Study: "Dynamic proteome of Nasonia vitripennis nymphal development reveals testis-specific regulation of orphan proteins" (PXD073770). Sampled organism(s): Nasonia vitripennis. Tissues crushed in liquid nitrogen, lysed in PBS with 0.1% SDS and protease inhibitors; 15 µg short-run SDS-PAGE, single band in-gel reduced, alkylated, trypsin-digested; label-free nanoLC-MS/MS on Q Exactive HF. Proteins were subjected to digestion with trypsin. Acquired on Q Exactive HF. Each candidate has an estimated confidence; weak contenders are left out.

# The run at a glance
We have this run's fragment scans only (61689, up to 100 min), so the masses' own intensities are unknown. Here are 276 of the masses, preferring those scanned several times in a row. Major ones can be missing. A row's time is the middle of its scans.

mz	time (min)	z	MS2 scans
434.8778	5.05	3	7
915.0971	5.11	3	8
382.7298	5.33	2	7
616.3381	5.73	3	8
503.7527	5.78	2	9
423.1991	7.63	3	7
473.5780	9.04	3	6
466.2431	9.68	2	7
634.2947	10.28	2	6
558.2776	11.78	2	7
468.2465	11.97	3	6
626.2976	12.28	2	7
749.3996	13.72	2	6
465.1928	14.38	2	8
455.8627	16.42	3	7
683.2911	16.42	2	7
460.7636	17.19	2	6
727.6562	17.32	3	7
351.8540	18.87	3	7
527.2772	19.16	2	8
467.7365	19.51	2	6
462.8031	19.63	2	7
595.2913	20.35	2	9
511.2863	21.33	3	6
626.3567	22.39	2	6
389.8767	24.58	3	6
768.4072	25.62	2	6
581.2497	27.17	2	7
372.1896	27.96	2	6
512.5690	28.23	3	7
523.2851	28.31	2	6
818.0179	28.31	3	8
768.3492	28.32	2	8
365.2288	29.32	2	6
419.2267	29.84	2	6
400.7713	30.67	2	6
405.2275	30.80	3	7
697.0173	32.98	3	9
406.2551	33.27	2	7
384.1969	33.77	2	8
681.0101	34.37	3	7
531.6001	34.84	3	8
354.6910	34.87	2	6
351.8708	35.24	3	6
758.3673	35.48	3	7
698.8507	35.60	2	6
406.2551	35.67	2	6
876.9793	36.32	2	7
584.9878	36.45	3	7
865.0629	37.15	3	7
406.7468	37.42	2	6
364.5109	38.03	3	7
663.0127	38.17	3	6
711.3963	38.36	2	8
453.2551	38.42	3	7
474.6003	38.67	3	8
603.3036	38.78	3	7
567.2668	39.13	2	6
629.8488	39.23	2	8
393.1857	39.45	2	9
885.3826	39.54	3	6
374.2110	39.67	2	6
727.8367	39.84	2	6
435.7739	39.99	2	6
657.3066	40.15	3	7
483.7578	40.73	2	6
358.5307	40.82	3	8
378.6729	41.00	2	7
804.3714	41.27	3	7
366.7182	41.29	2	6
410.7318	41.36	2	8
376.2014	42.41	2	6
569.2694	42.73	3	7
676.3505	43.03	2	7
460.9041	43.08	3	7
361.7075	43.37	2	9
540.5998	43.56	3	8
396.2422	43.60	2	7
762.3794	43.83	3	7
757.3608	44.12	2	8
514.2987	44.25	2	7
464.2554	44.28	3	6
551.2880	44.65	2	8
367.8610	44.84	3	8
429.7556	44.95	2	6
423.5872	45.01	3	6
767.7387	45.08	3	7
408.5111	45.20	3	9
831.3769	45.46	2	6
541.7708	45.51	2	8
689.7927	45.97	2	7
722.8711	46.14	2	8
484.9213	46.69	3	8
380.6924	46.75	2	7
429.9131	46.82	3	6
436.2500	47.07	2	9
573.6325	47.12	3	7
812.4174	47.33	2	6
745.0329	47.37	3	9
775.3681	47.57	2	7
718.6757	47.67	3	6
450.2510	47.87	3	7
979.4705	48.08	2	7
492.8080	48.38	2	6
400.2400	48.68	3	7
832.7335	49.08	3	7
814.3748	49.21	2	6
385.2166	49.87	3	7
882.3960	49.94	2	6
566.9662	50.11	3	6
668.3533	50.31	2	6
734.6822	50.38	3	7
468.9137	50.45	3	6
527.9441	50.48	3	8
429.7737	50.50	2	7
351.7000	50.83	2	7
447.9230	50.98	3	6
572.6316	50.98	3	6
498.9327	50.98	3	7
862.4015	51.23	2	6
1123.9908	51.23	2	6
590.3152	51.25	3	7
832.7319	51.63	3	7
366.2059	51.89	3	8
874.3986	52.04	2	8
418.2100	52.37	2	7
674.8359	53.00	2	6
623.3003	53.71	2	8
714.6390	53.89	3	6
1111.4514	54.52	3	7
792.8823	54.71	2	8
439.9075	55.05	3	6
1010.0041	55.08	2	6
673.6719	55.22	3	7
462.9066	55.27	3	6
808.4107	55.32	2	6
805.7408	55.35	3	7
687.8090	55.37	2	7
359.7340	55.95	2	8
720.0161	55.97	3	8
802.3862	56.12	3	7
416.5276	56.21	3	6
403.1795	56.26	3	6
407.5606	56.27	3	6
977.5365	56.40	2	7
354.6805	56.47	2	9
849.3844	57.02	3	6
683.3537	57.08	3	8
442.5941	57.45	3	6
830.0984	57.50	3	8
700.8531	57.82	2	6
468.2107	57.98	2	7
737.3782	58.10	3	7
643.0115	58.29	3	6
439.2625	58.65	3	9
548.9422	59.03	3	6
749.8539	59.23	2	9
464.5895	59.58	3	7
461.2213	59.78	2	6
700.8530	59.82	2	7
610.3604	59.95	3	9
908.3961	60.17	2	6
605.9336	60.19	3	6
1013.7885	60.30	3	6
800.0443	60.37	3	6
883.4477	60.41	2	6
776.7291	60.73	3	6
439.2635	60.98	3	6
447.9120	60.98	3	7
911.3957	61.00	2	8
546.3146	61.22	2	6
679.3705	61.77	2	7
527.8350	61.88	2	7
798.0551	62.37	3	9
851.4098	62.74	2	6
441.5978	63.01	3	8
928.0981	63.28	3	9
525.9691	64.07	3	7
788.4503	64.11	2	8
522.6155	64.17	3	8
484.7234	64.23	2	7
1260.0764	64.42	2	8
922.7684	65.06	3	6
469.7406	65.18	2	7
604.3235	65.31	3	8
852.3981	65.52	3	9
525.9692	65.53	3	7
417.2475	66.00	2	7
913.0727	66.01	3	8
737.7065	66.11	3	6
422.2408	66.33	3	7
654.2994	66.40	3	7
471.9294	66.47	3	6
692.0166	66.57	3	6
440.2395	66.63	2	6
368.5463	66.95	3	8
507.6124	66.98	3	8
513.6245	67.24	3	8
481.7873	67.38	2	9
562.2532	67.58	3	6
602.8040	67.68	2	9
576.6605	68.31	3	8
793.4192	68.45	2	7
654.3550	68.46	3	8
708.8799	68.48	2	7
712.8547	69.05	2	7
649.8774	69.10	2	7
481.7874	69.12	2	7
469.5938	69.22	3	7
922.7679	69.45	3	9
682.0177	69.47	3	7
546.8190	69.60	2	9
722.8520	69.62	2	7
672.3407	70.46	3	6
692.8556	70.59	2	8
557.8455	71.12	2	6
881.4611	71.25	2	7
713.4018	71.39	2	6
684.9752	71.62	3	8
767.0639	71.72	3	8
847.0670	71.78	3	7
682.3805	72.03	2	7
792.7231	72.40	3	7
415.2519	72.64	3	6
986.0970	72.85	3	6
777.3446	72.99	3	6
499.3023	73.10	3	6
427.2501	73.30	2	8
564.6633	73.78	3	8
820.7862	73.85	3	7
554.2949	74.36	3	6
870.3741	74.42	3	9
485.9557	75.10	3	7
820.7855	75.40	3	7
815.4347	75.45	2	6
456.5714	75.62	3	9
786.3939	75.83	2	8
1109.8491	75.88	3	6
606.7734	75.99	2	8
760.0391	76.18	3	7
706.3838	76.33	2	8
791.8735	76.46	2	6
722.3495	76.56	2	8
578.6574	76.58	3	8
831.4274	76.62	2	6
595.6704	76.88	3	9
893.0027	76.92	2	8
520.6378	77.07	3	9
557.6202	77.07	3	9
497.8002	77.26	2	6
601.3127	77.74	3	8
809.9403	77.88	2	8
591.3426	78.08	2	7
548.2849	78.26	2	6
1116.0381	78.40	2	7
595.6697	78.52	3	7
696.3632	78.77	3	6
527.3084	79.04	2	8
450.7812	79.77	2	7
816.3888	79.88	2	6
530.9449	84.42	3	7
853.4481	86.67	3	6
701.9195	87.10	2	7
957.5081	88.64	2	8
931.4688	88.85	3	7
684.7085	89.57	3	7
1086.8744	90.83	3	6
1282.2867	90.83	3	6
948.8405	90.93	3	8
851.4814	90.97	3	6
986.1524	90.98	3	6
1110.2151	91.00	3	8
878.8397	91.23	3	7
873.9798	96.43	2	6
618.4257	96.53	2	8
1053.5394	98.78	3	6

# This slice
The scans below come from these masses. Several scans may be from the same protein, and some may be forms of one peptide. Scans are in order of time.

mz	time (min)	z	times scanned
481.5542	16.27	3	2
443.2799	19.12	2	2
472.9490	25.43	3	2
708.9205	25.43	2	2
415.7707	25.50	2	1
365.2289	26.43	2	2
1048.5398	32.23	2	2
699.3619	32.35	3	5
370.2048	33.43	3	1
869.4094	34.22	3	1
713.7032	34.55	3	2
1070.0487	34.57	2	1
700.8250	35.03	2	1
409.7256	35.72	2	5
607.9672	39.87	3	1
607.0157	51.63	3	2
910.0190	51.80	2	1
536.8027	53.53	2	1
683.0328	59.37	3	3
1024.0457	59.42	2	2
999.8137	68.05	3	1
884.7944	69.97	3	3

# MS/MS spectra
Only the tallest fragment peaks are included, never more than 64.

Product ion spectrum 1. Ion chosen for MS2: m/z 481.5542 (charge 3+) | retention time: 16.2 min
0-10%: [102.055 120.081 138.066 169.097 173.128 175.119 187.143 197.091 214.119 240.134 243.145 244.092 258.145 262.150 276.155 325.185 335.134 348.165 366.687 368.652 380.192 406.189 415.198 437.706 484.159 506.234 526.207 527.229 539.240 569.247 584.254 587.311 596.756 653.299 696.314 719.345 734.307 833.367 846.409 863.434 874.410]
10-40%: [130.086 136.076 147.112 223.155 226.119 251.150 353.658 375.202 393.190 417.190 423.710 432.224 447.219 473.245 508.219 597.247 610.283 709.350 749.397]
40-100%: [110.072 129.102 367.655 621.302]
Proposed peptides:
  HLDC(+57.02)AHVYGNEK, almost certain, 99%
Source protein: NADP-dependent oxidoreductase domain-containing protein (A0A7M6UVA9)
Identified fragments: 102.055 [E immonium] | 110.072 [H immonium] | 129.102 [y(1)-H2O] | 130.086 [y(1)-NH3] | 136.076 [Y immonium] | 147.112 [y(1)] | 223.155 [a(2)] | 244.092 [NE internal] | 251.150 [b(2)] | 258.145 [y(2)-H2O] | 276.155 [y(2)] | 335.134 [YGN internal] | 348.165 [b(3)-H2O] | 367.655 [b(6)^2] | 415.198 [y(7)-NH3^2] | 417.190 [b(7)^2] | 423.710 [y(7)^2] | 447.219 [y(4)] | 484.159 [DC(+57.02)AH internal] | 526.207 [b(4)] | 527.229 [b(9)^2] | 539.240 [y(9)^2] | 569.247 [a(5)] | 584.254 [b(10)^2] | 596.756 [y(10)^2] | 597.247 [b(5)] | 610.283 [y(5)] | 653.299 [y(11)^2] | 709.350 [y(6)] | 734.307 [b(6)] | 833.367 [b(7)] | 846.409 [y(7)]

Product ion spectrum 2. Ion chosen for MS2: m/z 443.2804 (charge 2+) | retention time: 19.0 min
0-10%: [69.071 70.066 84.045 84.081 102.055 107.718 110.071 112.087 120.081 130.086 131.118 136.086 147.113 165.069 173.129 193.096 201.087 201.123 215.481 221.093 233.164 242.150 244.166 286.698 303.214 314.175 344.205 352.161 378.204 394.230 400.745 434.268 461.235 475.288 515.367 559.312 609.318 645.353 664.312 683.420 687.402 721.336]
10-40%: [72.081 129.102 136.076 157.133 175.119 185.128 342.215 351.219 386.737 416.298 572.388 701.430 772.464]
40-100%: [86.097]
Proposed peptides:
  IAEGVIKR, almost certain, 99%
Source protein: NADP-dependent oxidoreductase domain-containing protein (A0A7M6UVA9)
Identified fragments: 72.081 [V immonium] | 84.045 [E-H2O immonium] | 84.081 [K-NH3 immonium] | 86.097 [L/I immonium] | 102.055 [E immonium] | 112.087 [R-NH3 immonium] | 157.133 [a(2)] | 175.119 [y(1)] | 185.128 [b(2)] | 201.087 [AE internal] | 286.698 [y(5)^2] | 303.214 [y(2)] | 314.175 [b(3)] | 342.215 [y(6)-H2O^2] | 351.219 [y(6)^2] | 386.737 [y(7)^2] | 416.298 [y(3)] | 515.367 [y(4)] | 572.388 [y(5)] | 683.420 [y(6)-H2O] | 701.430 [y(6)] | 772.464 [y(7)]

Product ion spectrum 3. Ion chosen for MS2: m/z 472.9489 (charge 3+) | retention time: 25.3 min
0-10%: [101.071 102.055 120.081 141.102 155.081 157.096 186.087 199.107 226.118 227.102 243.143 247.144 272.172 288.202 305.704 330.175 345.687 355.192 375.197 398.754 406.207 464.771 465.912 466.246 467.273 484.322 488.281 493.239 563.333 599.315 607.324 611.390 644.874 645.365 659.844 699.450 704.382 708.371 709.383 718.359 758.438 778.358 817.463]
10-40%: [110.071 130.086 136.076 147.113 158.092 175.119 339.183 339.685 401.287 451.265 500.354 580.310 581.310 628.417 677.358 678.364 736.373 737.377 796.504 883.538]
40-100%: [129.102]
Proposed peptides:
  KYNKSPAQVLIR, almost certain, 99%
Source protein: NADP-dependent oxidoreductase domain-containing protein (A0A7M6UVA9)
Identified fragments: 101.071 [Q immonium] | 136.076 [Y immonium] | 158.092 [y(1)-NH3] | 175.119 [y(1)] | 288.202 [y(2)] | 330.175 [NKS internal] | 398.754 [y(7)^2] | 401.287 [y(3)] | 406.207 [b(3)] | 467.273 [precursor-NH3^3] | 493.239 [YNKS internal] | 500.354 [y(4)] | 563.333 [y(10)^2] | 611.390 [y(5)-NH3] | 628.417 [y(5)] | 644.874 [y(11)^2] | 699.450 [y(6)] | 796.504 [y(7)] | 883.538 [y(8)]
Likely interfering peptide: EALREHPELYR/3 at m/z 471.58, with 451.265 [y(3)] | 580.310 [y(4)] | 599.315 [b(5)] | 677.358 [y(5)] | 736.373 [b(6)]

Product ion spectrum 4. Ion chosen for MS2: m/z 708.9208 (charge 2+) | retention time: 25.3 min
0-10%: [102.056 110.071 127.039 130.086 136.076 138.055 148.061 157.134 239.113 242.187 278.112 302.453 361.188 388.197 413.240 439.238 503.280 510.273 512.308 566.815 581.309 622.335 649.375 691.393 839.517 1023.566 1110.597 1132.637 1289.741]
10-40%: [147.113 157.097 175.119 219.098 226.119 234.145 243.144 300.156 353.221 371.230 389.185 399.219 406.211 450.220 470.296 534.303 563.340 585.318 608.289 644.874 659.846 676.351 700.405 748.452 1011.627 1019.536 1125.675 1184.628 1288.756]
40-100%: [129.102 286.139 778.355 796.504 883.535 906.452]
The same neutral mass as scan 3, in a different charge state and at about the same time. Shared peaks include that scan's b(3), y(1), y(7), y(8), y(10)^2 and y(11)^2.
Proposed peptides:
  KYNKSPAQVLIR, almost certain, 99%
Source protein: NADP-dependent oxidoreductase domain-containing protein (A0A7M6UVA9)
Identified fragments: 136.076 [Y immonium] | 175.119 [y(1)] | 388.197 [b(3)-H2O] | 389.185 [b(3)-NH3] | 406.211 [b(3)] | 534.303 [b(4)] | 563.340 [y(10)^2] | 644.874 [y(11)^2] | 700.405 [precursor-NH3^2] | 796.504 [y(7)] | 883.535 [y(8)] | 1011.627 [y(9)] | 1125.675 [y(10)]
Likely interfering peptide: RPGQPIVSSTSSAE/2 at m/z 708.36, with 148.061 [y(1)] | 219.098 [y(2)] | 439.238 [b(4)] | 649.375 [b(6)] | 748.452 [b(7)] | 1110.597 [b(11)]

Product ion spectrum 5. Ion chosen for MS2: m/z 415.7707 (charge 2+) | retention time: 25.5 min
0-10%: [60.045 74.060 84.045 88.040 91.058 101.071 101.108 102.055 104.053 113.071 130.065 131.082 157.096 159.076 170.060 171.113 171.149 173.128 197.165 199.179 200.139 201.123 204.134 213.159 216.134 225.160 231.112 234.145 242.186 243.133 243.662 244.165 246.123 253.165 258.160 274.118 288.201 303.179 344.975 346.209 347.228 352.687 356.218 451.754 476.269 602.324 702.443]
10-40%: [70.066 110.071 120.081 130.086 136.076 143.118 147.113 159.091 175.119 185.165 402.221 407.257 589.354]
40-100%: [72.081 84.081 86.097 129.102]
Proposed peptides:
  KLIELSK, almost certain, 99%
Source protein: NADP-dependent oxidoreductase domain-containing protein (A0A7M6UVA9)
Identified fragments: 60.045 [S immonium] | 84.045 [E-H2O immonium] | 84.081 [K-NH3 immonium] | 86.097 [L/I immonium] | 101.108 [a(1)] | 102.055 [E immonium] | 129.102 [y(1)-H2O] | 130.086 [y(1)-NH3] | 147.113 [y(1)] | 216.134 [y(2)-H2O] | 225.160 [b(2)-NH3] | 234.145 [y(2)] | 242.186 [b(2)] | 347.228 [y(3)] | 356.218 [LIE internal] | 407.257 [precursor-NH3^2] | 476.269 [y(4)] | 589.354 [y(5)] | 702.443 [y(6)]

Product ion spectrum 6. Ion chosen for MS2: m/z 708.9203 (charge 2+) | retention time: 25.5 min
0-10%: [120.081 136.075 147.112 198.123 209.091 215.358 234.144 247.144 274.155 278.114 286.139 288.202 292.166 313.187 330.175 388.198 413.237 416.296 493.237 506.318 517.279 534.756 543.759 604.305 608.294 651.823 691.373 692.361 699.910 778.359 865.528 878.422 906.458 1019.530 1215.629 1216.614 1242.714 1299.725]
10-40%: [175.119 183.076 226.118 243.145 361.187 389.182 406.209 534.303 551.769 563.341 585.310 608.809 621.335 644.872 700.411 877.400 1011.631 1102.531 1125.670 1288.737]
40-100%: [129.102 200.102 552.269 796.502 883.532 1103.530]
The same precursor as scan 4 and at about the same time. Recurring here: scan 4's b(4), y(1), y(7), y(8), y(9), y(10), y(10)^2 and y(11)^2.
Proposed peptides:
  KYNKSPAQVLIR, almost certain, 99%
Source protein: NADP-dependent oxidoreductase domain-containing protein (A0A7M6UVA9)
Identified fragments: 136.075 [Y immonium] | 175.119 [y(1)] | 200.102 [AQ internal] | 243.145 [NK internal] | 274.155 [b(2)-H2O] | 278.114 [YN internal] | 288.202 [y(2)] | 292.166 [b(2)] | 313.187 [KSP internal] | 330.175 [NKS internal] | 388.198 [b(3)-H2O] | 389.182 [b(3)-NH3] | 406.209 [b(3)] | 493.237 [YNKS internal] | 506.318 [y(9)^2] | 517.279 [b(4)-NH3] | 534.303 [b(4)] | 563.341 [y(10)^2] | 604.305 [b(5)-NH3] | 621.335 [b(5)] | 644.872 [y(11)^2] | 699.910 [precursor-H2O^2] | 700.411 [precursor-NH3^2] | 796.502 [y(7)] | 865.528 [y(8)-H2O] | 883.532 [y(8)] | 1011.631 [y(9)] | 1125.670 [y(10)] | 1242.714 [b(11)] | 1288.737 [y(11)]

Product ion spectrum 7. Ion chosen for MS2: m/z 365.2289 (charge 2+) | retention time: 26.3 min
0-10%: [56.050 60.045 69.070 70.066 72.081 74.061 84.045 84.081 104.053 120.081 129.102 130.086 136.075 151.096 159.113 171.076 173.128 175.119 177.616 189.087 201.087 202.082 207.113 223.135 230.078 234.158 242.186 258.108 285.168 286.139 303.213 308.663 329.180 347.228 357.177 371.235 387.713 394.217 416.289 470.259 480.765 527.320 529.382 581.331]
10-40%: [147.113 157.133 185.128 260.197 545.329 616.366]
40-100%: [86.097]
Relative to scan 2, this peptide measures about 156.10 Da lighter. Recurring here: scan 2's b(2). Shifted by that mass: scan 2's y(2) to 147.113 (y(1) here), y(3) to 260.197 (y(2) here), y(5) to 416.289 (y(4) here), y(6) to 545.329 (y(5) here), y(7) to 616.366 (y(6) here).
Proposed peptides:
  IAEGVIK, almost certain, 99%
Source protein: NADP-dependent oxidoreductase domain-containing protein (A0A7M6UVA9)
Identified fragments: 72.081 [V immonium] | 84.045 [E-H2O immonium] | 84.081 [K-NH3 immonium] | 86.097 [L/I immonium] | 129.102 [y(1)-H2O] | 130.086 [y(1)-NH3] | 147.113 [y(1)] | 157.133 [a(2)] | 185.128 [b(2)] | 201.087 [AE internal] | 242.186 [y(2)-H2O] | 258.108 [AEG internal] | 260.197 [y(2)] | 286.139 [EGV internal] | 357.177 [AEGV internal] | 416.289 [y(4)] | 470.259 [b(5)] | 527.320 [y(5)-H2O] | 545.329 [y(5)] | 616.366 [y(6)]

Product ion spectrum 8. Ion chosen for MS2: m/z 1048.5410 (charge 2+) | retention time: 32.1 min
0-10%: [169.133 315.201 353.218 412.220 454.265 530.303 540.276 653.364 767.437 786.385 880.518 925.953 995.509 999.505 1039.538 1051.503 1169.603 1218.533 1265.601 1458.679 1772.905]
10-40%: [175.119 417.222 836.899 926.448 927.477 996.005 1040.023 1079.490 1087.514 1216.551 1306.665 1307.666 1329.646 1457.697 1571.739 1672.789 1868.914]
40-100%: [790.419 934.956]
Proposed peptides:
  VKPVTNQIEC(+57.02)HPYLNQR, almost certain, 99%
Source protein: NADP-dependent oxidoreductase domain-containing protein (A0A7M6UVA9)
Identified fragments: 175.119 [y(1)] | 412.220 [PVTN internal] | 417.222 [y(3)] | 530.303 [y(4)] | 540.276 [PVTNQ internal] | 653.364 [PVTNQI internal] | 767.437 [b(7)] | 786.385 [y(12)^2] | 790.419 [y(6)] | 836.899 [y(13)^2] | 880.518 [b(8)] | 925.953 [y(15)-H2O^2] | 926.448 [y(15)-NH3^2] | 927.477 [y(7)] | 934.956 [y(15)^2] | 1039.538 [precursor-H2O^2] | 1040.023 [precursor-NH3^2] | 1087.514 [y(8)] | 1169.603 [b(10)] | 1216.551 [y(9)] | 1306.665 [b(11)] | 1307.666 [b(11) 13C] | 1329.646 [y(10)] | 1457.697 [y(11)] | 1571.739 [y(12)] | 1672.789 [y(13)] | 1868.914 [y(15)]

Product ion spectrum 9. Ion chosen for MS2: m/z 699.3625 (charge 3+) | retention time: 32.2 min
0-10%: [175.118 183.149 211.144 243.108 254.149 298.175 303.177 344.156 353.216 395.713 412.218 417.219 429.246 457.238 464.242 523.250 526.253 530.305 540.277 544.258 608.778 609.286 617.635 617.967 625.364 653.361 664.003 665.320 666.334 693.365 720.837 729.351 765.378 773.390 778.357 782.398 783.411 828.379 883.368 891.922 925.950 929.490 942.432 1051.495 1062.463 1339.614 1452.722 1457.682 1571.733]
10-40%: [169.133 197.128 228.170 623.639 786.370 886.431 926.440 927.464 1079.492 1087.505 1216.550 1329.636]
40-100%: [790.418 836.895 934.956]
Same neutral mass as scan 8, in a different charge state and at about the same time. Shared peaks include that scan's y(8), y(9), y(10), y(11), y(12), y(12)^2, y(13)^2 and y(15)^2.
Proposed peptides:
  VKPVTNQIEC(+57.02)HPYLNQR, almost certain, 99%
Source protein: NADP-dependent oxidoreductase domain-containing protein (A0A7M6UVA9)
Identified fragments: 169.133 [PV-CO internal] | 175.118 [y(1)] | 197.128 [PV internal] | 211.144 [b(2)-NH3] | 228.170 [b(2)] | 243.108 [NQ internal] | 298.175 [PVT internal] | 303.177 [y(2)] | 344.156 [TNQ internal] | 395.713 [y(6)^2] | 412.218 [PVTN internal] | 417.219 [y(3)] | 457.238 [TNQI internal] | 464.242 [y(7)^2] | 530.305 [y(4)] | 540.277 [PVTNQ internal] | 544.258 [y(8)^2] | 608.778 [y(9)^2] | 623.639 [y(15)^3] | 653.361 [PVTNQI internal] | 665.320 [y(10)^2] | 666.334 [y(16)^3] | 693.365 [y(5)] | 720.837 [y(11)-NH3^2] | 729.351 [y(11)^2] | 773.390 [y(6)-NH3] | 786.370 [y(12)^2] | 790.418 [y(6)] | 828.379 [y(13)-NH3^2] | 836.895 [y(13)^2] | 886.431 [y(14)^2] | 925.950 [y(15)-H2O^2] | 926.440 [y(15)-NH3^2] | 934.956 [y(15)^2] | 1087.505 [y(8)] | 1216.550 [y(9)] | 1329.636 [y(10)] | 1457.682 [y(11)] | 1571.733 [y(12)]

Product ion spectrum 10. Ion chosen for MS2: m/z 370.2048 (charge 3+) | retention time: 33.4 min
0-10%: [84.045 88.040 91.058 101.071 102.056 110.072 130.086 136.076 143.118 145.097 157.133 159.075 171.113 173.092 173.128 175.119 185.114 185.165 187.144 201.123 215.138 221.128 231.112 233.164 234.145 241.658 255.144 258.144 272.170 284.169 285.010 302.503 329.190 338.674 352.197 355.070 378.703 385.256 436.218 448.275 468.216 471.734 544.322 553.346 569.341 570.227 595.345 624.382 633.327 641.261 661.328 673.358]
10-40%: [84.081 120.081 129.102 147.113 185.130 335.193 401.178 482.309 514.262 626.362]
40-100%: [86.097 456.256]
Proposed peptides:
  REDLFITSK, about even, 50%
  REDIFITSK, about even, 50%
Leucine and isoleucine cannot be told apart here.
Source protein: NADP-dependent oxidoreductase domain-containing protein (A0A7M6UVA9)
Identified fragments (best match): 84.045 [E-H2O immonium] | 84.081 [K-NH3 immonium] | 86.097 [L/I immonium] | 88.040 [D immonium] | 102.056 [E immonium] | 120.081 [F immonium] | 129.102 [y(1)-H2O] | 130.086 [y(1)-NH3] | 147.113 [y(1)] | 187.144 [IT-CO internal] | 215.138 [IT internal] | 234.145 [y(2)] | 335.193 [y(3)] | 378.703 [b(6)-H2O^2] | 401.178 [b(3)] | 448.275 [y(4)] | 514.262 [b(4)] | 595.345 [y(5)] | 661.328 [b(5)]

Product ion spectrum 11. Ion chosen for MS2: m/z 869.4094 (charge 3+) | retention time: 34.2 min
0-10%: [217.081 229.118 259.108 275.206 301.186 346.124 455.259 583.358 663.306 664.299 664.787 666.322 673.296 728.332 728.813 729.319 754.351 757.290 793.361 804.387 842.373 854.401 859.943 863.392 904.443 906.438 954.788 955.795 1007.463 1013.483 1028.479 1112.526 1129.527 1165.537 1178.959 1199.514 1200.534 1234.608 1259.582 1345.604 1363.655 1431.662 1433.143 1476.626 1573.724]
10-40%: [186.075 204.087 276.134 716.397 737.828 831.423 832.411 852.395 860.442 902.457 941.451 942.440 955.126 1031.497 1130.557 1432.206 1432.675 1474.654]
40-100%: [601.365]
Proposed peptides:
  FQSDIHNVSTSEEVEADDPGTAKK at M+2, almost certain, 99%
Source protein: Uncharacterized protein (A0A7M7QIR7)
Identified fragments: 217.081 [SE internal] | 229.118 [DI internal] | 259.108 [b(2)-NH3] | 275.206 [y(2)] | 276.134 [b(2)] | 301.186 [y(6)^2] | 346.124 [SEE internal] | 455.259 [PGTAK internal] | 583.358 [y(6)-H2O] | 601.365 [y(6)] | 664.299 [b(12)-H2O^2] | 664.787 [b(12)-NH3^2] | 673.296 [b(12)^2] | 716.397 [y(7)] | 728.332 [b(6)] | 728.813 [b(13)-H2O^2] | 729.319 [b(13)-NH3^2] | 737.828 [b(13)^2] | 831.423 [y(8)] | 842.373 [b(7)] | 902.457 [y(9)] | 941.451 [b(8)] | 1007.463 [y(19)^2] | 1013.483 [y(10)-H2O] | 1028.479 [b(9)] | 1031.497 [y(10)] | 1112.526 [y(21)-H2O^2] | 1129.527 [b(10)] | 1130.557 [y(11)] | 1199.514 [b(11)-NH3] | 1345.604 [b(12)] | 1474.654 [b(13)] | 1573.724 [b(14)]

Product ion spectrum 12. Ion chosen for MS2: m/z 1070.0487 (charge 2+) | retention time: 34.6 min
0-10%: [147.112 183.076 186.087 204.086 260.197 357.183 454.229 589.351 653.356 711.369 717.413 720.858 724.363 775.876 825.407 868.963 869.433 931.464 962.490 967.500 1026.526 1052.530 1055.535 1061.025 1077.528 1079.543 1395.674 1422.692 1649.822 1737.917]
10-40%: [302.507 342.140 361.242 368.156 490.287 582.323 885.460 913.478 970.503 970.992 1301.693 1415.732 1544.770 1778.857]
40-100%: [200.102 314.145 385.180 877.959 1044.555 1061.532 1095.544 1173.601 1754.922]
Proposed peptides:
  AQNAPIENKEPTEQVETIK, almost certain, 99%
Source protein: Uncharacterized protein (A0A7M7QIR7)
Identified fragments: 147.112 [y(1)] | 183.076 [b(2)-NH3] | 186.087 [NA internal] | 200.102 [b(2)] | 260.197 [y(2)] | 314.145 [b(3)] | 361.242 [y(3)] | 368.156 [b(4)-NH3] | 385.180 [b(4)] | 454.229 [PIEN internal] | 490.287 [y(4)] | 582.323 [PIENK internal] | 589.351 [y(5)] | 711.369 [PIENKE internal] | 717.413 [y(6)] | 724.363 [b(7)] | 775.876 [b(14)^2] | 825.407 [b(15)^2] | 868.963 [y(15)-H2O^2] | 869.433 [y(15)-NH3^2] | 877.959 [y(15)^2] | 913.478 [y(16)^2] | 931.464 [b(17)-H2O^2] | 970.503 [y(17)^2] | 1026.526 [y(9)-H2O] | 1044.555 [y(9)] | 1061.025 [precursor-H2O^2] | 1061.532 [precursor-NH3^2] | 1077.528 [b(10)-H2O] | 1095.544 [b(10)] | 1173.601 [y(10)] | 1301.693 [y(11)] | 1415.732 [y(12)] | 1422.692 [b(13)] | 1544.770 [y(13)] | 1649.822 [b(15)] | 1737.917 [y(15)-NH3] | 1754.922 [y(15)] | 1778.857 [b(16)]

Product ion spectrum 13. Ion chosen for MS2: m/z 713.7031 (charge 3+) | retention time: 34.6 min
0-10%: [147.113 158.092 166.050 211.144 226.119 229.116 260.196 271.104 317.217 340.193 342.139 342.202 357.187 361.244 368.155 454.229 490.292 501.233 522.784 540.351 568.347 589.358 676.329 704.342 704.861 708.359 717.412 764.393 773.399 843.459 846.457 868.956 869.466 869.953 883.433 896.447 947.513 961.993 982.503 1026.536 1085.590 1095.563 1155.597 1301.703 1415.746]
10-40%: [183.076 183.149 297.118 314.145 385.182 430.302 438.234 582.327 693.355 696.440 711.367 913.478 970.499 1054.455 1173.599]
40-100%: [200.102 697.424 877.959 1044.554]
Same neutral mass as scan 12, at another charge and at about the same time. Shared peaks include scan 12's y(6), y(9), y(10), y(11), y(12), y(15)^2, y(16)^2 and y(17)^2.
Proposed peptides:
  AQNAPIENKEPTEQVETIK, almost certain, 99%
Source protein: Uncharacterized protein (A0A7M7QIR7)
Identified fragments: 147.113 [y(1)] | 183.076 [b(2)-NH3] | 183.149 [PI-CO internal] | 200.102 [b(2)] | 211.144 [PI internal] | 229.116 [VE internal] | 260.196 [y(2)] | 297.118 [b(3)-NH3] | 314.145 [b(3)] | 357.187 [a(4)] | 361.244 [y(3)] | 368.155 [b(4)-NH3] | 385.182 [b(4)] | 454.229 [PIEN internal] | 490.292 [y(4)] | 501.233 [ENKE internal] | 522.784 [y(9)^2] | 582.327 [PIENK internal] | 589.358 [y(5)] | 711.367 [PIENKE internal] | 717.412 [y(6)] | 846.457 [y(7)] | 868.956 [y(15)-H2O^2] | 877.959 [y(15)^2] | 913.478 [y(16)^2] | 961.993 [y(17)-NH3^2] | 970.499 [y(17)^2] | 1026.536 [y(9)-H2O] | 1044.554 [y(9)] | 1155.597 [y(10)-H2O] | 1173.599 [y(10)] | 1301.703 [y(11)] | 1415.746 [y(12)]

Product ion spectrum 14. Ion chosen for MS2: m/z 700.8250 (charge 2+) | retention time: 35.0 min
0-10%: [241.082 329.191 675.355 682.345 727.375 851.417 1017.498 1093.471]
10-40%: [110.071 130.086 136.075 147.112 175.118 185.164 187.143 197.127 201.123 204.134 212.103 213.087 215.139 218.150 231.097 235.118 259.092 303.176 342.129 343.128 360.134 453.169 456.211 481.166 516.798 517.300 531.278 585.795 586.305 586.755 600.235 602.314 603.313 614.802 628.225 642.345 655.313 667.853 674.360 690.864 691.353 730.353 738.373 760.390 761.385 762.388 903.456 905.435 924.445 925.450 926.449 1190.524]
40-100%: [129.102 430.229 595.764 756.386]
Proposed peptides:
  DGPNNFPQTPEGK, almost certain, 99%
Source protein: NADP-dependent oxidoreductase domain-containing protein (A0A7M6UVA9)
Identified fragments: 129.102 [y(1)-H2O] | 130.086 [y(1)-NH3] | 147.112 [y(1)] | 204.134 [y(2)] | 430.229 [y(4)] | 456.211 [QTPE internal] | 481.166 [b(5)-NH3] | 531.278 [y(5)] | 614.802 [y(11)^2] | 738.373 [y(7)-H2O] | 756.386 [y(7)] | 903.456 [y(8)] | 1017.498 [y(9)]

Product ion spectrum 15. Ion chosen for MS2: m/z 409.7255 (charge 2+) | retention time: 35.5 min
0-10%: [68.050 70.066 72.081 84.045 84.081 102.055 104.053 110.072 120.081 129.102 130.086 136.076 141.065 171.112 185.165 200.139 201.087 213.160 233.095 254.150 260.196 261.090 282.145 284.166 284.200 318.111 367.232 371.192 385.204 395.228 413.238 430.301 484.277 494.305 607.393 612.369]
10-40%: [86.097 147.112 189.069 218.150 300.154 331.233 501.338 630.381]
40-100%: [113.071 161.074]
Proposed peptides:
  GMEAVLAK, almost certain, 99%
Source protein: NADP-dependent oxidoreductase domain-containing protein (A0A7M6UVA9)
Identified fragments: 72.081 [V immonium] | 84.045 [E-H2O immonium] | 84.081 [K-NH3 immonium] | 86.097 [L/I immonium] | 102.055 [E immonium] | 104.053 [M immonium] | 129.102 [y(1)-H2O] | 130.086 [y(1)-NH3] | 147.112 [y(1)] | 161.074 [a(2)] | 171.112 [AV internal] | 185.165 [VL-CO internal] | 189.069 [b(2)] | 200.139 [y(2)-H2O] | 201.087 [EA internal] | 213.160 [VL internal] | 218.150 [y(2)] | 233.095 [ME-CO internal] | 261.090 [ME internal] | 282.145 [EAV-H2O internal] | 300.154 [EAV internal] | 318.111 [b(3)] | 331.233 [y(3)] | 413.238 [EAVL internal] | 430.301 [y(4)] | 501.338 [y(5)] | 612.369 [y(6)-H2O] | 630.381 [y(6)]

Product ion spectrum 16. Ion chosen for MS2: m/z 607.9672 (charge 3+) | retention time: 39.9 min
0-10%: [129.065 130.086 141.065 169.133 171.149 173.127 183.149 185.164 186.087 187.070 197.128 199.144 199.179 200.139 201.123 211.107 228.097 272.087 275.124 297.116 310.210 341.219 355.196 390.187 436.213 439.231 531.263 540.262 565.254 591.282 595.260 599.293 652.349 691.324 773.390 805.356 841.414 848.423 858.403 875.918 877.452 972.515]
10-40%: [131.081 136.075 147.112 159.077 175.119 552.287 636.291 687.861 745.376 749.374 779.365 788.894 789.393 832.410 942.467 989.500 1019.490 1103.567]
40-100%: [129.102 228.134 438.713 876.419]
Proposed peptides:
  ASSSDASLPEKLAESSSR, almost certain, 99%
Source protein: Uncharacterized protein (A0A7M7QIR7)
Identified fragments: 131.081 [a(2)] | 141.065 [b(2)-H2O] | 159.077 [b(2)] | 175.119 [y(1)] | 228.097 [b(3)-H2O] | 355.196 [PEK internal] | 436.213 [y(4)] | 552.287 [y(10)^2] | 565.254 [y(5)] | 636.291 [y(6)] | 652.349 [y(12)^2] | 687.861 [y(13)^2] | 745.376 [y(14)^2] | 749.374 [y(7)] | 788.894 [y(15)^2] | 789.393 [y(15)^2 13C] | 832.410 [y(16)^2] | 875.918 [y(17)^2] | 989.500 [y(9)-NH3] | 1103.567 [y(10)]
Likely interfering peptide: VQLPPQDYTR/2 at m/z 608.82, with 228.134 [b(2)] | 341.219 [b(3)] | 439.231 [y(3)] | 779.365 [y(6)] | 876.419 [y(7)]

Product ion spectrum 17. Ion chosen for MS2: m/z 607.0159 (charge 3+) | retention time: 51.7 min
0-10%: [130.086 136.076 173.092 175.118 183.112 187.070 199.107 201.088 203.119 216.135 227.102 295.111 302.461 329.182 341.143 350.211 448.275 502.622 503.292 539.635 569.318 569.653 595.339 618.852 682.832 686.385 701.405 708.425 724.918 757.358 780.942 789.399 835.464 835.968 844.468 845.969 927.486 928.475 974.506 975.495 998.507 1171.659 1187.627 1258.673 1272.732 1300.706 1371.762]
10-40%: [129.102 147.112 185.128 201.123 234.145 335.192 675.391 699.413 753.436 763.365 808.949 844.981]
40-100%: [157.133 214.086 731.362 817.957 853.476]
Relative to scan 2, the neutral mass is about 933.48 Da heavier. Shared peaks include that scan's b(2). Moved by the same mass, divided by the ion's charge: scan 2's y(5)^2 to 753.436 (y(13)^2 here), y(6)^2 to 817.957 (y(14)^2 here), y(7)^2 to 853.476 (y(15)^2 here).
Proposed peptides:
  IAEGVIKREDLFITSK, almost certain, 99%
Source protein: NADP-dependent oxidoreductase domain-containing protein (A0A7M6UVA9)
Identified fragments: 129.102 [y(1)-H2O] | 130.086 [y(1)-NH3] | 147.112 [y(1)] | 157.133 [a(2)] | 173.092 [AE-CO internal] | 185.128 [b(2)] | 187.070 [EG internal] | 201.088 [AE internal] | 216.135 [y(2)-H2O] | 234.145 [y(2)] | 335.192 [y(3)] | 448.275 [y(4)] | 569.318 [y(15)^3] | 569.653 [y(15)^3 13C] | 595.339 [y(5)] | 618.852 [y(10)^2] | 675.391 [y(11)^2] | 686.385 [b(12)^2] | 708.425 [y(6)] | 724.918 [y(12)^2] | 753.436 [y(13)^2] | 808.949 [y(14)-H2O^2] | 817.957 [y(14)^2] | 844.468 [y(15)-H2O^2] | 853.476 [y(15)^2] | 1371.762 [b(12)]

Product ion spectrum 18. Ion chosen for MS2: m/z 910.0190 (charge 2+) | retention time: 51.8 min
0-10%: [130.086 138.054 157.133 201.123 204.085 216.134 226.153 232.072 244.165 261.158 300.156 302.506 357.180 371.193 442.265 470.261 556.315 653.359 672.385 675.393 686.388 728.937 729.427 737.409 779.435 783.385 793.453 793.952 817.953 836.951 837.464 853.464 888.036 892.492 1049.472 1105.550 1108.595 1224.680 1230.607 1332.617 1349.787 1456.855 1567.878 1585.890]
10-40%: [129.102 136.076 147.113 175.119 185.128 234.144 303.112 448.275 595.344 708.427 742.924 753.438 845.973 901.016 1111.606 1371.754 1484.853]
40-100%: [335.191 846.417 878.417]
Same neutral mass as scan 17, in a different charge state and at about the same time. Shared peaks include that scan's y(3), y(4), y(5), y(6), y(11)^2, y(13)^2, y(14)^2 and y(15)^2.
Proposed peptides:
  IAEGVIKREDLFITSK, almost certain, 99%
Source protein: NADP-dependent oxidoreductase domain-containing protein (A0A7M6UVA9)
Identified fragments: 129.102 [y(1)-H2O] | 130.086 [y(1)-NH3] | 147.113 [y(1)] | 157.133 [a(2)] | 185.128 [b(2)] | 216.134 [y(2)-H2O] | 234.144 [y(2)] | 261.158 [LF internal] | 335.191 [y(3)] | 371.193 [b(4)] | 442.265 [a(5)] | 448.275 [y(4)] | 470.261 [b(5)] | 556.315 [b(10)^2] | 595.344 [y(5)] | 675.393 [y(11)^2] | 686.388 [b(12)^2] | 708.427 [y(6)] | 742.924 [b(13)^2] | 753.438 [y(13)^2] | 793.453 [b(14)^2] | 793.952 [b(14)^2 13C] | 817.953 [y(14)^2] | 836.951 [b(15)^2] | 853.464 [y(15)^2] | 901.016 [precursor-H2O^2] | 1108.595 [y(9)] | 1111.606 [b(10)] | 1224.680 [b(11)] | 1349.787 [y(11)] | 1371.754 [b(12)] | 1456.855 [a(13)] | 1484.853 [b(13)] | 1567.878 [b(14)-H2O] | 1585.890 [b(14)]

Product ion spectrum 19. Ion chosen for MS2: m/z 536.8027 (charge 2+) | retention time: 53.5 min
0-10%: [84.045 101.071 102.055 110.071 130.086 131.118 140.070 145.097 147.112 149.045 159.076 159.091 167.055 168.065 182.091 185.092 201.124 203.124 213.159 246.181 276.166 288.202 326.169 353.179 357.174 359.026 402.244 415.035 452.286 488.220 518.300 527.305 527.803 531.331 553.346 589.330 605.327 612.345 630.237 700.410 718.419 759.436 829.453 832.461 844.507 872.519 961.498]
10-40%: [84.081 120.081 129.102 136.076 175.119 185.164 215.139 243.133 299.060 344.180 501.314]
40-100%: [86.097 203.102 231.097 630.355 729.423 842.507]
Proposed peptides:
  TELVEVNLR, almost certain, 99%
Source protein: NADP-dependent oxidoreductase domain-containing protein (A0A7M6UVA9)
Identified fragments: 84.045 [E-H2O immonium] | 86.097 [L/I immonium] | 102.055 [E immonium] | 175.119 [y(1)] | 185.164 [LV-CO internal] | 203.102 [a(2)] | 213.159 [LV internal] | 215.139 [EL-CO internal] | 231.097 [b(2)] | 243.133 [EL internal] | 288.202 [y(2)] | 326.169 [b(3)-H2O] | 344.180 [b(3)] | 402.244 [y(3)] | 501.314 [y(4)] | 612.345 [y(5)-H2O] | 630.355 [y(5)] | 729.423 [y(6)] | 842.507 [y(7)]

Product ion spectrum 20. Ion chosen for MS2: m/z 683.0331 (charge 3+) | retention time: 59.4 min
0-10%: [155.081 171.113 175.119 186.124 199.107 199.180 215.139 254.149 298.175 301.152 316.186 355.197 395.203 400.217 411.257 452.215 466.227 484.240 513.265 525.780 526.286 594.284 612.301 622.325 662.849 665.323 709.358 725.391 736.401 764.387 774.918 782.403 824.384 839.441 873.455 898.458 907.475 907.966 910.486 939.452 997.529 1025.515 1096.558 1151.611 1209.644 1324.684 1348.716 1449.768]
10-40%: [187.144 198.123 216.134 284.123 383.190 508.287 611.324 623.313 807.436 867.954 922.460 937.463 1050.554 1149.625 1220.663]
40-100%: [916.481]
Proposed peptides:
  SKPGEVTQAVKDAIDIGYR, almost certain, 99%
Source protein: NADP-dependent oxidoreductase domain-containing protein (A0A7M6UVA9)
Identified fragments: 155.081 [PG internal] | 171.113 [AV internal] | 175.119 [y(1)] | 198.123 [b(2)-H2O] | 199.107 [b(2)-NH3] | 216.134 [b(2)] | 284.123 [PGE internal] | 301.152 [TQA internal] | 383.190 [PGEV internal] | 395.203 [y(3)] | 400.217 [VTQA internal] | 484.240 [PGEVT internal] | 508.287 [y(4)] | 525.780 [y(9)^2] | 526.286 [y(9)^2 13C] | 611.324 [y(17)^3] | 612.301 [PGEVTQ internal] | 623.313 [y(5)] | 725.391 [y(13)^2] | 736.401 [y(6)] | 774.918 [y(14)^2] | 807.436 [y(7)] | 839.441 [y(15)^2] | 867.954 [y(16)^2] | 898.458 [b(9)] | 907.475 [y(17)-H2O^2] | 907.966 [y(17)-NH3^2] | 916.481 [y(17)^2] | 922.460 [y(8)] | 997.529 [b(10)] | 1050.554 [y(9)] | 1149.625 [y(10)] | 1220.663 [y(11)] | 1348.716 [y(12)] | 1449.768 [y(13)]
Likely interfering peptide: TLTIIDSGIGM(+15.99)TK/2 at m/z 683.37, with 215.139 [b(2)] | 316.186 [b(3)] | 452.215 [y(4)] | 622.325 [y(6)] | 709.358 [y(7)] | 824.384 [y(8)] | 937.463 [y(9)]

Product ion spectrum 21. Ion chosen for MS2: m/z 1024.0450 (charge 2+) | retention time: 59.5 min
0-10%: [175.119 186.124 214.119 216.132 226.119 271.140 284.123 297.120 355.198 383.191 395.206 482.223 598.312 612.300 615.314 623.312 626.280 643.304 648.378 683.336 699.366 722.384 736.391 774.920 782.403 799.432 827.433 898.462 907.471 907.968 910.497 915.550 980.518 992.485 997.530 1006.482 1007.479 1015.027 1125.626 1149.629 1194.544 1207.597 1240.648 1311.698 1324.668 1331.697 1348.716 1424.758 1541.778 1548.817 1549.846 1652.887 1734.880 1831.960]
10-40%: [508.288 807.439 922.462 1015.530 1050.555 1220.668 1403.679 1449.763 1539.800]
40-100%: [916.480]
Same neutral mass as scan 20, at another charge and at about the same time. Recurring here: that scan's y(8), y(9), y(10), y(11), y(12), y(13), y(14)^2 and y(17)^2.
Proposed peptides:
  SKPGEVTQAVKDAIDIGYR, almost certain, 99%
Source protein: NADP-dependent oxidoreductase domain-containing protein (A0A7M6UVA9)
Identified fragments: 175.119 [y(1)] | 216.132 [b(2)] | 284.123 [PGE internal] | 383.191 [PGEV internal] | 395.206 [y(3)] | 482.223 [b(5)-NH3] | 508.288 [y(4)] | 598.312 [b(6)] | 612.300 [PGEVTQ internal] | 623.312 [y(5)] | 699.366 [b(7)] | 736.391 [y(6)] | 774.920 [y(14)^2] | 799.432 [a(8)] | 807.439 [y(7)] | 827.433 [b(8)] | 898.462 [b(9)] | 907.471 [y(17)-H2O^2] | 907.968 [y(17)-NH3^2] | 916.480 [y(17)^2] | 922.462 [y(8)] | 980.518 [y(18)^2] | 997.530 [b(10)] | 1015.027 [precursor-H2O^2] | 1015.530 [precursor-NH3^2] | 1050.555 [y(9)] | 1125.626 [b(11)] | 1149.629 [y(10)] | 1220.668 [y(11)] | 1240.648 [b(12)] | 1311.698 [b(13)] | 1331.697 [y(12)-NH3] | 1348.716 [y(12)] | 1424.758 [b(14)] | 1449.763 [y(13)] | 1539.800 [b(15)] | 1548.817 [y(14)] | 1652.887 [b(16)] | 1734.880 [y(16)] | 1831.960 [y(17)]

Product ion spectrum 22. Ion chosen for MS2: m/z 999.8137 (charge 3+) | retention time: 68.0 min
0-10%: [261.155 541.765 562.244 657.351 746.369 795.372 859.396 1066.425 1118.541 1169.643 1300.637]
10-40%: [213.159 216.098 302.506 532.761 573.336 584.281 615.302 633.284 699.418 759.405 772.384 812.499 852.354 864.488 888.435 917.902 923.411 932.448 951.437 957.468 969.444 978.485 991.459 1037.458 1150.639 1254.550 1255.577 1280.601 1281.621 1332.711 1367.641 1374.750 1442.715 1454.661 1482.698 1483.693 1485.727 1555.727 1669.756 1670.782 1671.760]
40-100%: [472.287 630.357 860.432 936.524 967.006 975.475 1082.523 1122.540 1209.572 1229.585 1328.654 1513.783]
Proposed peptides:
  DRQPSPNSSLFVNTSSASFSEEGTPSLR, almost certain, 99%
Source protein: Uncharacterized protein (A0A7M7QIR7)
Identified fragments: 216.098 [NT internal] | 472.287 [y(4)] | 532.761 [b(10)-H2O^2] | 541.765 [b(10)^2] | 573.336 [y(5)] | 584.281 [b(5)] | 615.302 [b(11)^2] | 630.357 [y(6)] | 759.405 [y(7)] | 772.384 [b(14)^2] | 795.372 [b(7)] | 859.396 [b(16)^2] | 888.435 [y(8)] | 951.437 [b(9)-H2O] | 957.468 [y(9)-H2O] | 969.444 [b(9)] | 975.475 [y(9)] | 1082.523 [b(10)] | 1122.540 [y(10)] | 1209.572 [y(11)] | 1229.585 [b(11)] | 1254.550 [b(24)-H2O^2] | 1280.601 [y(12)] | 1328.654 [b(12)] | 1367.641 [y(13)] | 1442.715 [b(13)] | 1454.661 [y(14)] | 1555.727 [y(15)] | 1669.756 [y(16)]
Likely interfering peptide: YPGGDC(+57.02)TSDIWLADDAKN/2 at m/z 999.43, with 261.155 [y(2)] | 562.244 [y(5)] | 633.284 [y(6)] | 746.369 [y(7)] | 932.448 [y(8)]

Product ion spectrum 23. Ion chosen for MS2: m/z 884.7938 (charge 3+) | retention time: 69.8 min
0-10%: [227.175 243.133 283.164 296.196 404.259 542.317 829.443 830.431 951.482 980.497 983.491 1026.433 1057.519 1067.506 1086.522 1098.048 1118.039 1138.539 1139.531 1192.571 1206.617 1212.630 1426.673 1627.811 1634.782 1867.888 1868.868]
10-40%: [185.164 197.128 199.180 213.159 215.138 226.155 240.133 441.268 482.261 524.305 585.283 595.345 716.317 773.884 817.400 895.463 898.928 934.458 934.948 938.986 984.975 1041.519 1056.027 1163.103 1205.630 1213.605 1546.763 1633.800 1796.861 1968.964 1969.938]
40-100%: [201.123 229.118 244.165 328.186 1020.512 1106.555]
Proposed peptides:
  DIVITAYSPLGSPDRPWAKPEDPK, highly likely, 90%
Source protein: NADP-dependent oxidoreductase domain-containing protein (A0A7M6UVA9)
Identified fragments: 185.164 [IV-CO internal] | 197.128 [IT-H2O internal] | 201.123 [a(2)] | 213.159 [IV internal] | 215.138 [IT internal] | 226.155 [y(2)-H2O] | 229.118 [b(2)] | 244.165 [y(2)] | 328.186 [b(3)] | 441.268 [b(4)] | 524.305 [b(5)-H2O] | 542.317 [b(5)] | 585.283 [y(5)] | 595.345 [b(6)-H2O] | 895.463 [y(16)^2] | 938.986 [y(17)^2] | 1020.512 [y(18)^2] | 1056.027 [y(19)^2] | 1098.048 [y(20)-NH3^2] | 1106.555 [y(20)^2] | 1163.103 [y(21)^2] | 1205.630 [y(10)-H2O] | 1206.617 [y(10)-NH3] | 1212.630 [y(22)^2]

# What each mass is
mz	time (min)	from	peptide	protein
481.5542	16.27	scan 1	HLDC(+57.02)AHVYGNEK	NADP-dependent oxidoreductase domain-containing protein (A0A7M6UVA9)
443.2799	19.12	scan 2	IAEGVIKR	NADP-dependent oxidoreductase domain-containing protein (A0A7M6UVA9)
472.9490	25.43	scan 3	KYNKSPAQVLIR	NADP-dependent oxidoreductase domain-containing protein (A0A7M6UVA9)
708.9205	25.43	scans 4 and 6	KYNKSPAQVLIR	NADP-dependent oxidoreductase domain-containing protein (A0A7M6UVA9)
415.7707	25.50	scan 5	KLIELSK	NADP-dependent oxidoreductase domain-containing protein (A0A7M6UVA9)
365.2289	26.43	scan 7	IAEGVIK	NADP-dependent oxidoreductase domain-containing protein (A0A7M6UVA9)
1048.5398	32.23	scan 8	VKPVTNQIEC(+57.02)HPYLNQR	NADP-dependent oxidoreductase domain-containing protein (A0A7M6UVA9)
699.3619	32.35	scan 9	VKPVTNQIEC(+57.02)HPYLNQR	NADP-dependent oxidoreductase domain-containing protein (A0A7M6UVA9)
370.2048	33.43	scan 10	REDLFITSK (I or L uncertain)	NADP-dependent oxidoreductase domain-containing protein (A0A7M6UVA9)
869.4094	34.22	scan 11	FQSDIHNVSTSEEVEADDPGTAKK at M+2	Uncharacterized protein (A0A7M7QIR7)
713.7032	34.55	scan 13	AQNAPIENKEPTEQVETIK	Uncharacterized protein (A0A7M7QIR7)
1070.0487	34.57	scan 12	AQNAPIENKEPTEQVETIK	Uncharacterized protein (A0A7M7QIR7)
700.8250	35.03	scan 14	DGPNNFPQTPEGK	NADP-dependent oxidoreductase domain-containing protein (A0A7M6UVA9)
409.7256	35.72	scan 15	GMEAVLAK	NADP-dependent oxidoreductase domain-containing protein (A0A7M6UVA9)
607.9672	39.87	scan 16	ASSSDASLPEKLAESSSR	Uncharacterized protein (A0A7M7QIR7)
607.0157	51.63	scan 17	IAEGVIKREDLFITSK	NADP-dependent oxidoreductase domain-containing protein (A0A7M6UVA9)
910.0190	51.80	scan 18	IAEGVIKREDLFITSK	NADP-dependent oxidoreductase domain-containing protein (A0A7M6UVA9)
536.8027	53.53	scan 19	TELVEVNLR	NADP-dependent oxidoreductase domain-containing protein (A0A7M6UVA9)
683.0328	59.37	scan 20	SKPGEVTQAVKDAIDIGYR	NADP-dependent oxidoreductase domain-containing protein (A0A7M6UVA9)
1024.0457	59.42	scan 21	SKPGEVTQAVKDAIDIGYR	NADP-dependent oxidoreductase domain-containing protein (A0A7M6UVA9)
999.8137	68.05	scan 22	DRQPSPNSSLFVNTSSASFSEEGTPSLR	Uncharacterized protein (A0A7M7QIR7)
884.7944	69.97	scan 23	DIVITAYSPLGSPDRPWAKPEDPK	NADP-dependent oxidoreductase domain-containing protein (A0A7M6UVA9)

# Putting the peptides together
- Scans 1, 2, 3, 4, 5, 6, 7, 8, 9, 10, 14, 15, 17, 18, 19, 20, 21 and 23: 13 peptides of NADP-dependent oxidoreductase domain-containing protein (A0A7M6UVA9). These scans cover residues 26-56, 66-81, 89-97, 121-133, 148-155, 180-196, 206-229 and 235-253 of its 318 residues.
- Scans 11, 12, 13, 16 and 22: 4 peptides of Uncharacterized protein (A0A7M7QIR7). These scans cover residues 32-49, 128-146, 386-413 and 480-503 of its 508 residues.